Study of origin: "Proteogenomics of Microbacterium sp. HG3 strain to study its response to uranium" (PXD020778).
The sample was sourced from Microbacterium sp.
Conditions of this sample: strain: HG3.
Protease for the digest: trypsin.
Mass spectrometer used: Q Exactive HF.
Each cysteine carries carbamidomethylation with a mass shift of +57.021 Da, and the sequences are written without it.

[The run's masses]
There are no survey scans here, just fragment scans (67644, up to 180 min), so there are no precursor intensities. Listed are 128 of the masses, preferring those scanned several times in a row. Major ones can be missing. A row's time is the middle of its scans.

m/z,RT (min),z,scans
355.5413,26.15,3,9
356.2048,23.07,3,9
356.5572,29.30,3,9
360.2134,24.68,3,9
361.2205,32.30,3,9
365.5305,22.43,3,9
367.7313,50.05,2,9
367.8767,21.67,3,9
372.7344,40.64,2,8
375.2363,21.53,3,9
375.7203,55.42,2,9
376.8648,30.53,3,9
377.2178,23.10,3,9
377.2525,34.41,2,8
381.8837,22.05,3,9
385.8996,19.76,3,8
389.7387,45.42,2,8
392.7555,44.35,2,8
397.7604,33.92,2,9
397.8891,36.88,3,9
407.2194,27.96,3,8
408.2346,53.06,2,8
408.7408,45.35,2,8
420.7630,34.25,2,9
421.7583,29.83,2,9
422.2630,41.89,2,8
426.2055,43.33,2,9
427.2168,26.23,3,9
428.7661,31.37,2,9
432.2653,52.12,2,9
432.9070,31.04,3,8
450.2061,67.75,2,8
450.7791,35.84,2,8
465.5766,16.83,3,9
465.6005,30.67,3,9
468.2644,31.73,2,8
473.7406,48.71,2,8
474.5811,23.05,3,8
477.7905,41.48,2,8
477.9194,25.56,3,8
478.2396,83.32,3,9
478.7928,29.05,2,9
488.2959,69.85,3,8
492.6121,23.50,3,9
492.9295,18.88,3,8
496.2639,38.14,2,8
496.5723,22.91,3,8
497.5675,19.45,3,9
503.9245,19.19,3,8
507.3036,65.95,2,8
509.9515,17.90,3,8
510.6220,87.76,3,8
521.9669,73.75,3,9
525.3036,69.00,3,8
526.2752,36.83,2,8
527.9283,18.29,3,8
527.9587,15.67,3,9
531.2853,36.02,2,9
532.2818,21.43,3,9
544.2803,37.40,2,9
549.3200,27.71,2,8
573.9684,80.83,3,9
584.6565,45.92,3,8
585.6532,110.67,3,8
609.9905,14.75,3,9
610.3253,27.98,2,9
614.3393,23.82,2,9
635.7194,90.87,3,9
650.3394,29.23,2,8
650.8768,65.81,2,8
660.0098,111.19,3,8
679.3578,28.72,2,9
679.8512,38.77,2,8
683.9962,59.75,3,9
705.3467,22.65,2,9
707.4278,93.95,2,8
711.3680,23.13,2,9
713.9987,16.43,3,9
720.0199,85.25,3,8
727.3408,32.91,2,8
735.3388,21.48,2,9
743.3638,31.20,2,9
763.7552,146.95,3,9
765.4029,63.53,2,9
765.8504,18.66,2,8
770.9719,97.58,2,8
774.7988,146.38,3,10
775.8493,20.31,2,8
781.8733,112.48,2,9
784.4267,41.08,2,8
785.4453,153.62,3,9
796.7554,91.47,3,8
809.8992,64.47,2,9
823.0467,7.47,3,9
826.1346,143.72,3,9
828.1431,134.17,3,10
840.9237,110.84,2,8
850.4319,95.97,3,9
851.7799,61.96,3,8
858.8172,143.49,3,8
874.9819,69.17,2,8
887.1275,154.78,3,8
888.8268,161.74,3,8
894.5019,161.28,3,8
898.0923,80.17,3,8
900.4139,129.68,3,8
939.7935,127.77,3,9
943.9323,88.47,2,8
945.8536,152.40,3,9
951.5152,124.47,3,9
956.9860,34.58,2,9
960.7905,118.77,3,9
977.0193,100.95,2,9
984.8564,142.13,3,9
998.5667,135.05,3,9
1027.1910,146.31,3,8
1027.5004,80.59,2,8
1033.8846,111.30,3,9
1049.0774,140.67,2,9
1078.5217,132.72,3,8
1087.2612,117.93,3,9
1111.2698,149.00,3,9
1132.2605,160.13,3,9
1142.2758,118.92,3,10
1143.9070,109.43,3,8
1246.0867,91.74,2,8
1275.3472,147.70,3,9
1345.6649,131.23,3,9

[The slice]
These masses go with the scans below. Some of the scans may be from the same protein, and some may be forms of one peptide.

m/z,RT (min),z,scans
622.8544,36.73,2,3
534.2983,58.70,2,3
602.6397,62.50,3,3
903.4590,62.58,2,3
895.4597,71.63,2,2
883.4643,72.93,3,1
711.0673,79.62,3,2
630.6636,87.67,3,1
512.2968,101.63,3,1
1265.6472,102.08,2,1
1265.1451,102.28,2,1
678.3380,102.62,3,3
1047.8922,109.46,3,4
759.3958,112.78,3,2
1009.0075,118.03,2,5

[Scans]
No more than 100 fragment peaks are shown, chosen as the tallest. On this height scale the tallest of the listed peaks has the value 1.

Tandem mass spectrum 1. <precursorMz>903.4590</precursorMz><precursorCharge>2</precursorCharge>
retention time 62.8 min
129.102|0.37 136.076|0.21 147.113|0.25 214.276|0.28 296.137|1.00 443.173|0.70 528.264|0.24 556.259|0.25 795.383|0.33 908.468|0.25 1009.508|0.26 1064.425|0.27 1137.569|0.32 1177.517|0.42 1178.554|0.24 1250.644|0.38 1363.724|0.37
Peak assignments: 147.113 [y(1)] | 795.383 [y(6)] | 908.468 [y(7)] | 1009.508 [y(8)] | 1137.569 [y(9)] | 1250.644 [y(10)] | 1363.724 [y(11)] | 296.137 [b(3)] | 443.173 [b(4)] | 556.259 [b(5)] | 129.102 [y(1)-H2O] | 528.264 [a(5)]
Putative peptide: TGHM[Oxidation]ILQTLFQNCVK, probability 99%
From: Succinate dehydrogenase flavoprotein subunit (sdhA, A0A4Y4B7Z2, Microbacterium maritypicum)

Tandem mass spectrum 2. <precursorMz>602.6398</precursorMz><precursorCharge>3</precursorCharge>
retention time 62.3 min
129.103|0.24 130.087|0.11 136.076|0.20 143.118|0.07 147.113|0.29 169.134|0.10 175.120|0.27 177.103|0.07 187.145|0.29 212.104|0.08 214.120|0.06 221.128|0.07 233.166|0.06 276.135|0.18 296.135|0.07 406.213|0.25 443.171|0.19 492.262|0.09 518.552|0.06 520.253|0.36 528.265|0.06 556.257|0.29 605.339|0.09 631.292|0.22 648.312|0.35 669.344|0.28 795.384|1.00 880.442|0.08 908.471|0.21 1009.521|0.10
The same neutral mass as scan 1, in a different charge state and at about the same time. Shared peaks include that scan's b(3), b(4), b(5), y(1), y(6), y(7) and y(8).
Peak assignments: 147.113 [y(1)] | 406.213 [y(3)] | 520.253 [y(4)] | 648.312 [y(5)] | 795.384 [y(6)] | 908.471 [y(7)] | 1009.521 [y(8)] | 296.135 [b(3)] | 443.171 [b(4)] | 556.257 [b(5)] | 669.344 [b(6)] | 129.103 [y(1)-H2O] | 130.087 [y(1)-NH3] | 631.292 [y(5)-NH3] | 605.339 [b(6)-CH4SO] | 880.442 [b(8)-H2O] | 528.265 [a(5)] | 276.135 [int FQ]
Putative peptide: TGHM[Oxidation]ILQTLFQNCVK, probability 99%
From: Succinate dehydrogenase flavoprotein subunit (sdhA, A0A4Y4B7Z2, Microbacterium maritypicum)

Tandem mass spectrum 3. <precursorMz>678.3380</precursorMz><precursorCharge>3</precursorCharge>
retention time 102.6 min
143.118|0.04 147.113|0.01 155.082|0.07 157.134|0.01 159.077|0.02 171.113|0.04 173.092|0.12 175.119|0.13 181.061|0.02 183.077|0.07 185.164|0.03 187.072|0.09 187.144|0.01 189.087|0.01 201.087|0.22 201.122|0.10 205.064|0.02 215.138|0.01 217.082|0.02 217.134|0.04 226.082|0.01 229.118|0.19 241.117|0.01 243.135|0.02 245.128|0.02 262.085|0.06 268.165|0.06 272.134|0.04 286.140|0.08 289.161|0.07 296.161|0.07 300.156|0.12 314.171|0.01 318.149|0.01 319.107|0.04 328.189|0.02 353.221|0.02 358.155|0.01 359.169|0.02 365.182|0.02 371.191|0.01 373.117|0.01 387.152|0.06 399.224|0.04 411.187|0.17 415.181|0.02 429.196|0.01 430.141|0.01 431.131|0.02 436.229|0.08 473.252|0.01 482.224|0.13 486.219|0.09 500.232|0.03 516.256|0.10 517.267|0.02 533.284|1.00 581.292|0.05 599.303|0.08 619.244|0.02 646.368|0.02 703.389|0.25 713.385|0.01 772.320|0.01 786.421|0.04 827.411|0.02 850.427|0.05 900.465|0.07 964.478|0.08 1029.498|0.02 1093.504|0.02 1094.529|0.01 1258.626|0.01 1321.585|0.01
Peak assignments: 175.119 [y(1)] | 289.161 [y(2)] | 436.229 [y(3)] | 533.284 [y(4)] | 646.368 [y(5)] | 703.389 [y(6)] | 850.427 [y(7)] | 964.478 [y(8)] | 1093.504 [y(9)] | 201.087 [b(2)] | 314.171 [b(3)] | 429.196 [b(4)] | 500.232 [b(5)] | 599.303 [b(6)] | 827.411 [b(8)] | 272.134 [y(2)-NH3] | 516.256 [y(4)-NH3] | 786.421 [y(7)-CH4SO] | 900.465 [y(8)-CH4SO] | 183.077 [b(2)-H2O] | 296.161 [b(3)-H2O] | 411.187 [b(4)-H2O] | 482.224 [b(5)-H2O] | 581.292 [b(6)-H2O] | 173.092 [a(2)] | 143.118 [int AV-CO] | 159.077 [int DA-CO] | 171.113 [int AV] | 187.072 [int DA] | 201.122 [int ID-CO] | 205.064 [int M[Oxidation]G] | 215.138 [int LE-CO] | 217.134 [int PF-CO] | 229.118 [int ID] | 243.135 [int LE] | 245.128 [int PF] | 262.085 [int NM[Oxidation]] | 268.165 [int GLP] | 286.140 [int DAV] | 300.156 [int AID] | 318.149 [int M[Oxidation]GL] | 319.107 [int NM[Oxidation]G] | 328.189 [int VID] | 359.169 [int PFN] | 371.191 [int AIDA] | 399.224 [int IDAV]
Putative peptide: EAIDAVIDLENM[Oxidation]GLPFNR, probability 99%
From: Succinate dehydrogenase flavoprotein subunit (sdhA, A0A4Y4B7Z2, Microbacterium maritypicum)

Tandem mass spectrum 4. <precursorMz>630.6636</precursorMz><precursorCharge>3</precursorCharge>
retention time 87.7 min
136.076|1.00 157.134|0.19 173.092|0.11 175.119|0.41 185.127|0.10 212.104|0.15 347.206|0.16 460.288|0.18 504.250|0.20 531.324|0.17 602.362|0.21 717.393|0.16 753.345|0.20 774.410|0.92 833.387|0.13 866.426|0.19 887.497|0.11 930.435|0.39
Peak assignments: 175.119 [y(1)] | 347.206 [y(3)] | 460.288 [y(4)] | 531.324 [y(5)] | 602.362 [y(6)] | 717.393 [y(7)] | 774.410 [y(8)] | 887.497 [y(9)] | 185.127 [b(2)] | 157.134 [a(2)] | 173.092 [int TA] | 136.076 [immonium Y]
Putative peptide: IAGPMLAEGYLGDAALTAR, probability 99%

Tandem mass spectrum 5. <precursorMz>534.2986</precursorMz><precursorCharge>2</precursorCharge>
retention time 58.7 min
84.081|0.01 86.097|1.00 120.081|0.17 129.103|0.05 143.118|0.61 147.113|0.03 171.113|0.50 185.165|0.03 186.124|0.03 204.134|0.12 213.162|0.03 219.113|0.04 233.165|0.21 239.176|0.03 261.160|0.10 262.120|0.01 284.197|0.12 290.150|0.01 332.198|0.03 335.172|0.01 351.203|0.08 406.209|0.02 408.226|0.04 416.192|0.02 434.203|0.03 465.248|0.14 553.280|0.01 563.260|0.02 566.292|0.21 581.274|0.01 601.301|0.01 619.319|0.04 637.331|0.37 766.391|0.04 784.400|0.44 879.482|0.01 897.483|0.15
Peak assignments: 147.113 [y(1)] | 204.134 [y(2)] | 351.203 [y(3)] | 408.226 [y(4)] | 465.248 [y(5)] | 566.292 [y(6)] | 637.331 [y(7)] | 784.400 [y(8)] | 897.483 [y(9)] | 171.113 [b(2)] | 284.197 [b(3)] | 129.103 [y(1)-H2O] | 186.124 [y(2)-H2O] | 619.319 [y(7)-H2O] | 766.391 [y(8)-H2O] | 143.118 [a(2)] | 185.165 [int VI-CO] | 213.162 [int VI] | 219.113 [int FA] | 233.165 [int IF-CO] | 261.160 [int IF] | 262.120 [int GGF] | 332.198 [int IFA] | 84.081 [immonium K-NH3] | 86.097 [immonium L/I] | 120.081 [immonium F]
Putative peptide: AVIFATGGFGK, probability 99%
From: Succinate dehydrogenase flavoprotein subunit (sdhA, A0A4Y4B7Z2, Microbacterium maritypicum)

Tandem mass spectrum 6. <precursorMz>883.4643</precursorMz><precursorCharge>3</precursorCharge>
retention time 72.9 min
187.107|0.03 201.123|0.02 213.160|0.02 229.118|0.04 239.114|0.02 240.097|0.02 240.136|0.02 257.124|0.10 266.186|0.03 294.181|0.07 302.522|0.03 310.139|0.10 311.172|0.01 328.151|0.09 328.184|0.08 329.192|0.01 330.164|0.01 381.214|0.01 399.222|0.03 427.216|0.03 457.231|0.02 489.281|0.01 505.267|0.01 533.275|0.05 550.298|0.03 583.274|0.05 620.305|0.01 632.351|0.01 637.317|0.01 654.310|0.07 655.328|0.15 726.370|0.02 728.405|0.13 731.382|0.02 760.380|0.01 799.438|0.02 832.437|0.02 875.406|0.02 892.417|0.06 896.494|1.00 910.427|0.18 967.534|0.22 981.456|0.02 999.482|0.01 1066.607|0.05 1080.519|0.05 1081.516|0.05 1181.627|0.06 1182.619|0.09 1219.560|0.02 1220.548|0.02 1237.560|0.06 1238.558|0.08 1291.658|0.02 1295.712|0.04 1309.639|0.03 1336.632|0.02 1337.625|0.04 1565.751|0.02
Peak assignments: nothing assigned
Putative peptide: no reliable match

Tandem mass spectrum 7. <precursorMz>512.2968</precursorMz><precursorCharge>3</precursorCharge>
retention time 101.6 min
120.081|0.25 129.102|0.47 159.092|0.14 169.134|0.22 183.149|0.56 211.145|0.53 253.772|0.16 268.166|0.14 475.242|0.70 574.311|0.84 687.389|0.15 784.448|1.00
Peak assignments: 475.242 [y(4)] | 574.311 [y(5)] | 687.389 [y(6)] | 784.448 [y(7)] | 268.166 [b(3)] | 183.149 [int PL-CO] | 211.145 [int PL] | 159.092 [immonium W]
Putative peptide: LGPVDAVVPLVGGWR, probability 90%
From: SDR family oxidoreductase (F6W70_02640, A0AAD3X320, Microbacterium maritypicum)

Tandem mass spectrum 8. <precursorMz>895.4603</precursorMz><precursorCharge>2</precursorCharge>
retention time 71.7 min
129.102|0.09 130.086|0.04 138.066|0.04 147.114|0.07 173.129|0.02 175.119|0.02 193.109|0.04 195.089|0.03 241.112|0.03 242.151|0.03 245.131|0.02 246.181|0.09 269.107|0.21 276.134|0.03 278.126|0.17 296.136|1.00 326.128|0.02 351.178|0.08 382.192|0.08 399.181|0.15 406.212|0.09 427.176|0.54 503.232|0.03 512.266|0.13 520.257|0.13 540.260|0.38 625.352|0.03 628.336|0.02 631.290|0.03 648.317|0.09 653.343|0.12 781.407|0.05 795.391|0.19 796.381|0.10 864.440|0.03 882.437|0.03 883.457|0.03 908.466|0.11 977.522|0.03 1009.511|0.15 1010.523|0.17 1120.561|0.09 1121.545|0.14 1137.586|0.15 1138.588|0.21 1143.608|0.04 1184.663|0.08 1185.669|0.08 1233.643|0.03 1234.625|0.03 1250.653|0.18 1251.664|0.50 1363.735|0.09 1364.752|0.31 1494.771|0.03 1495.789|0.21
Compared with scan 2, the neutral mass is about 15.99 Da lighter. Recurring here: that scan's b(3), y(1), y(3), y(4), y(5), y(6), y(7) and y(8). Moved by the same mass: scan 2's b(4) to 427.176, b(5) to 540.260, b(6) to 653.343.
Peak assignments: 147.114 [y(1)] | 246.181 [y(2)] | 406.212 [y(3)] | 520.257 [y(4)] | 648.317 [y(5)] | 795.391 [y(6)] | 908.466 [y(7)] | 1009.511 [y(8)] | 1137.586 [y(9)] | 1250.653 [y(10)] | 1363.735 [y(11)] | 1494.771 [y(12)] | 296.136 [b(3)] | 427.176 [b(4)] | 540.260 [b(5)] | 653.343 [b(6)] | 781.407 [b(7)] | 882.437 [b(8)] | 129.102 [y(1)-H2O] | 130.086 [y(1)-NH3] | 503.232 [y(4)-NH3] | 631.290 [y(5)-NH3] | 1120.561 [y(9)-NH3] | 1233.643 [y(10)-NH3] | 278.126 [b(3)-H2O] | 864.440 [b(8)-H2O] | 977.522 [b(9)-H2O] | 399.181 [a(4)] | 512.266 [a(5)] | 625.352 [a(6)] | 195.089 [int GH] | 241.112 [int HM-CO] | 242.151 [int LQ] | 245.131 [int MI] | 269.107 [int HM] | 276.134 [int FQ] | 326.128 [int GHM] | 382.192 [int HMI] | 1010.523 [y(8) iso1] | 1138.588 [y(9) iso1]
Putative peptide: TGHMILQTLFQNCVK, probability 99%
From: Succinate dehydrogenase flavoprotein subunit (sdhA, A0A4Y4B7Z2, Microbacterium maritypicum)

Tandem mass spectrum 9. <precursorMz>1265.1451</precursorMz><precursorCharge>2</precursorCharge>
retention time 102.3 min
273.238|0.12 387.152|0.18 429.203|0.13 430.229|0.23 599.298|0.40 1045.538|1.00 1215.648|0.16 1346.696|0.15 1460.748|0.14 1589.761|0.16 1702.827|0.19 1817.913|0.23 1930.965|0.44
Against scan 3, this peptide measures about 496.28 Da heavier. Recurring here: that scan's b(4) and b(6). Shifted by that mass: scan 3's y(7) to 1346.696 (y(12) here), y(8) to 1460.748 (y(13) here), y(9) to 1589.761 (y(14) here).
Peak assignments: 430.229 [y(4)] | 1045.538 [y(9)] | 1215.648 [y(11)] | 1346.696 [y(12)] | 1460.748 [y(13)] | 1589.761 [y(14)] | 1702.827 [y(15)] | 1817.913 [y(16)] | 1930.965 [y(17)] | 429.203 [b(4)] | 599.298 [b(6)]
Putative peptide: EAIDAVIDLENMGLPFNRTPEGK, probability 90%
From: Succinate dehydrogenase flavoprotein subunit (sdhA, A0A4Y4B7Z2, Microbacterium maritypicum)

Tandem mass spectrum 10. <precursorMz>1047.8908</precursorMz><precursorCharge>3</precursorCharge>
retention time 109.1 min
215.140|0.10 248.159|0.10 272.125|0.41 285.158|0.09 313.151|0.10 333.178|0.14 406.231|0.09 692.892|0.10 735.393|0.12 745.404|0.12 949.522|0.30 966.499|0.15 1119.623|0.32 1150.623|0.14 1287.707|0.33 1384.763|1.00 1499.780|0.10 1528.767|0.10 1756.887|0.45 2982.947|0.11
Peak assignments: nothing assigned
Putative peptide: no peptide assigned

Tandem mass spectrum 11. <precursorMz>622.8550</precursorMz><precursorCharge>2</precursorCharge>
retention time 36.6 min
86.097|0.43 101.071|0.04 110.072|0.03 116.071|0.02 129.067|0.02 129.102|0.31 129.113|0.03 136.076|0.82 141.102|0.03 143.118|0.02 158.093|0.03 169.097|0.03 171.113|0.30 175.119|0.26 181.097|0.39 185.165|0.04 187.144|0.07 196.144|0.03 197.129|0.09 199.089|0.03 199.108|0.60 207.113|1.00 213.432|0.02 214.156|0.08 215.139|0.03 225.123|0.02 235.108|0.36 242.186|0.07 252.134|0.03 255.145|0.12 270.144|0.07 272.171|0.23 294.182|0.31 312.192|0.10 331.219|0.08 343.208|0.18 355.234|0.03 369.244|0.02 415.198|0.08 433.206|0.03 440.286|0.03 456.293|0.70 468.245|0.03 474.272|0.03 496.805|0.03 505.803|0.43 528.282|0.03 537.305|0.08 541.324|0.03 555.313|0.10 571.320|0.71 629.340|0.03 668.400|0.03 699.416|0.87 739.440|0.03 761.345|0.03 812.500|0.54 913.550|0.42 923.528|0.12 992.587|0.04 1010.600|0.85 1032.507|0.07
Peak assignments: 175.119 [y(1)] | 272.171 [y(2)] | 343.208 [y(3)] | 456.293 [y(4)] | 571.320 [y(5)] | 699.416 [y(6)] | 812.500 [y(7)] | 913.550 [y(8)] | 1010.600 [y(9)] | 505.803 [y(9) 2+] | 541.324 [y(10) 2+] | 235.108 [b(2)] | 433.206 [b(4)] | 158.093 [y(1)-NH3] | 255.145 [y(2)-NH3] | 992.587 [y(9)-H2O] | 415.198 [b(4)-H2O] | 528.282 [b(5)-H2O] | 207.113 [a(2)] | 141.102 [int AP-CO] | 169.097 [int AP] | 171.113 [int PT-CO] | 181.097 [int PT-H2O] | 187.144 [int TI-CO] | 197.129 [int TI-H2O] | 199.108 [int PT] | 215.139 [int TI] | 242.186 [int IK] | 252.134 [int APT-H2O] | 270.144 [int APT] | 294.182 [int PTI-H2O] | 312.192 [int PTI] | 440.286 [int PTIK] | 555.313 [int PTIKD] | 668.400 [int PTIKDL] | 86.097 [immonium L/I] | 129.113 [immonium R] | 136.076 [immonium Y]
Putative peptide: YAPTIKDLAPR, probability 99%
From: Succinate dehydrogenase flavoprotein subunit (sdhA, A0A4Y4B7Z2, Microbacterium maritypicum)

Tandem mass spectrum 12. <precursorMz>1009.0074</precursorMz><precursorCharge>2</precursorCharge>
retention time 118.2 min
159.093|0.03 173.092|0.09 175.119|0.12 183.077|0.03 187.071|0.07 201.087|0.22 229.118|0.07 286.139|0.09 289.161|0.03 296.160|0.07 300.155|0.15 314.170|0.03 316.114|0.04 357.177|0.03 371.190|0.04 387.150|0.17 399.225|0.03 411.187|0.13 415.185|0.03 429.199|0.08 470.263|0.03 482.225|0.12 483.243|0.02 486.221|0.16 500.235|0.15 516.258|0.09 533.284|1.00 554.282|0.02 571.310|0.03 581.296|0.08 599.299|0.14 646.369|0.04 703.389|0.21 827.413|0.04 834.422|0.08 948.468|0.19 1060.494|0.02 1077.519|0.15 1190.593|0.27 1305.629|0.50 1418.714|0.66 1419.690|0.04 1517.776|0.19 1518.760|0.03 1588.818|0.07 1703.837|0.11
Relative to scan 3, the neutral mass is about 15.99 Da lighter. Shared peaks include that scan's b(5), b(6), b(8), y(1), y(2), y(4), y(5) and y(6). Moved by the same mass: scan 3's y(7) to 834.422, y(8) to 948.468, y(9) to 1077.519.
Peak assignments: 175.119 [y(1)] | 289.161 [y(2)] | 533.284 [y(4)] | 646.369 [y(5)] | 703.389 [y(6)] | 834.422 [y(7)] | 948.468 [y(8)] | 1077.519 [y(9)] | 1190.593 [y(10)] | 1305.629 [y(11)] | 1418.714 [y(12)] | 1517.776 [y(13)] | 1588.818 [y(14)] | 1703.837 [y(15)] | 201.087 [b(2)] | 314.170 [b(3)] | 429.199 [b(4)] | 500.235 [b(5)] | 599.299 [b(6)] | 827.413 [b(8)] | 516.258 [y(4)-NH3] | 1060.494 [y(9)-NH3] | 183.077 [b(2)-H2O] | 296.160 [b(3)-H2O] | 411.187 [b(4)-H2O] | 482.225 [b(5)-H2O] | 581.296 [b(6)-H2O] | 173.092 [a(2)] | 571.310 [a(6)] | 187.071 [int DA] | 229.118 [int ID] | 286.139 [int DAV] | 300.155 [int AID] | 357.177 [int LEN] | 371.190 [int AIDA] | 399.225 [int IDAV]
Putative peptide: EAIDAVIDLENMGLPFNR, probability 99%
From: Succinate dehydrogenase flavoprotein subunit (sdhA, A0A4Y4B7Z2, Microbacterium maritypicum)

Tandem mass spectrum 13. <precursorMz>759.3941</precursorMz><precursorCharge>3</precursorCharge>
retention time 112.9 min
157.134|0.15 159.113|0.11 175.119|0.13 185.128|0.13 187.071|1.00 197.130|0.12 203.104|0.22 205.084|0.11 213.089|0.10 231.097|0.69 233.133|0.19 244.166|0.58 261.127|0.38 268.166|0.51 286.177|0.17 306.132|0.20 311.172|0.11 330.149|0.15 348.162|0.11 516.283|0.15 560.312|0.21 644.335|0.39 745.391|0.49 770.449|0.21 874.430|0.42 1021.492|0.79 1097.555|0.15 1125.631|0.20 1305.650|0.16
Peak assignments: nothing assigned
Putative peptide: not identified

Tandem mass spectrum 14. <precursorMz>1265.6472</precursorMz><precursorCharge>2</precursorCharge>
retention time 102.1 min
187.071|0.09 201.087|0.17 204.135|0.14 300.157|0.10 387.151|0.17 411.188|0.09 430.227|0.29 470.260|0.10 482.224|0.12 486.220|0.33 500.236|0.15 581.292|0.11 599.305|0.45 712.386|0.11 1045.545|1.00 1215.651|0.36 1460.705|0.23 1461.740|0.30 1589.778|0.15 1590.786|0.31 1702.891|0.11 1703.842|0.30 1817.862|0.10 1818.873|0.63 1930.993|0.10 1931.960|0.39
Relative to scan 9, this peptide measures about 1.00 Da heavier. Shared peaks include that scan's b(6), y(4), y(9) and y(11). Moved by the same mass: that scan's y(15) to 1703.842, y(17) to 1931.960.
Peak assignments: 204.135 [y(2)] | 430.227 [y(4)] | 1045.545 [y(9)] | 1215.651 [y(11)] | 1703.842 [y(15)] | 1818.873 [y(16)] | 1931.960 [y(17)] | 201.087 [b(2)] | 500.236 [b(5)] | 599.305 [b(6)] | 712.386 [b(7)] | 411.188 [b(4)-H2O] | 482.224 [b(5)-H2O] | 581.292 [b(6)-H2O] | 187.071 [int DA] | 300.157 [int AID]
Putative peptide: EAIDAVIDLEN[Deamidated]MGLPFNRTPEGK, probability 90%
From: Succinate dehydrogenase flavoprotein subunit (sdhA, A0A4Y4B7Z2, Microbacterium maritypicum)

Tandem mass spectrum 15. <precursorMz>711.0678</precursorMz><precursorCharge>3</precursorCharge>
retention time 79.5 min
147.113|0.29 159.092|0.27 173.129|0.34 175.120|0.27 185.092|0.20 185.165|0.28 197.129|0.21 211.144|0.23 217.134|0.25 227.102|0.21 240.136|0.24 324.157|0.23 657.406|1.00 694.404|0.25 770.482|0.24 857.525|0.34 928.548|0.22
Peak assignments: 175.120 [y(1)] | 657.406 [y(6)] | 770.482 [y(7)] | 857.525 [y(8)] | 928.548 [y(9)] | 240.136 [b(2)-H2O] | 694.404 [b(6)-H2O] | 211.144 [int PI] | 227.102 [int PE] | 324.157 [int PPE]
Putative peptide: EKPIPFPPEPAASIGVNLVR, probability 90%
From: FAD-dependent oxidoreductase (F6W70_01855, A0AAD3X4I5, Microbacterium maritypicum)

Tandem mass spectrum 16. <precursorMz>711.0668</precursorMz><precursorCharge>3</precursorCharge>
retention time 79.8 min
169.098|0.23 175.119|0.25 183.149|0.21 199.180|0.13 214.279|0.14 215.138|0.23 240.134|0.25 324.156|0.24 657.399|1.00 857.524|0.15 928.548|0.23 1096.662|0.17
Same precursor as scan 15 and at about the same time. Shared peaks include scan 15's y(1), y(6), y(8) and y(9).
Peak assignments: 175.119 [y(1)] | 657.399 [y(6)] | 857.524 [y(8)] | 928.548 [y(9)] | 1096.662 [y(11)] | 240.134 [b(2)-H2O] | 169.098 [b(3)-H2O 2+] | 324.156 [int PPE]
Putative peptide: EKPIPFPPEPAASIGVNLVR, probability 90%
From: FAD-dependent oxidoreductase (F6W70_01855, A0AAD3X4I5, Microbacterium maritypicum)

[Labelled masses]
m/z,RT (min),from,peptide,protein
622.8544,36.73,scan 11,YAPTIKDLAPR,sdhA
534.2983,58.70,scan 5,AVIFATGGFGK,sdhA
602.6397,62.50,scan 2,TGHM[Oxidation]ILQTLFQNCVK,sdhA
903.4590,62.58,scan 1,TGHM[Oxidation]ILQTLFQNCVK,sdhA
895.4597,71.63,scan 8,TGHMILQTLFQNCVK,sdhA
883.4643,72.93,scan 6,unlabelled,-
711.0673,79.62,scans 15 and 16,EKPIPFPPEPAASIGVNLVR,FAD-dependent oxidoreductase (A0AAD3X4I5)
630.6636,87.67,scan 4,IAGPMLAEGYLGDAALTAR,-
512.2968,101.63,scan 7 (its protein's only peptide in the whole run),LGPVDAVVPLVGGWR,SDR family oxidoreductase (A0AAD3X320) (rests on one peptide)
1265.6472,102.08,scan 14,EAIDAVIDLEN[Deamidated]MGLPFNRTPEGK,sdhA
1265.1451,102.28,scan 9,EAIDAVIDLENMGLPFNRTPEGK,sdhA
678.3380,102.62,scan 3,EAIDAVIDLENM[Oxidation]GLPFNR,sdhA
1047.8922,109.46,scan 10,unlabelled,-
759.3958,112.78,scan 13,unlabelled,-
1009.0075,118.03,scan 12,EAIDAVIDLENMGLPFNR,sdhA

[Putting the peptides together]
- Scans 1, 2, 3, 5, 8, 9, 11, 12 and 14: 5 peptides of Succinate dehydrogenase flavoprotein subunit (sdhA, A0A4Y4B7Z2, Microbacterium maritypicum). These scans cover residues 101-123, 151-165, 211-221 and 290-300 of its 608 residues.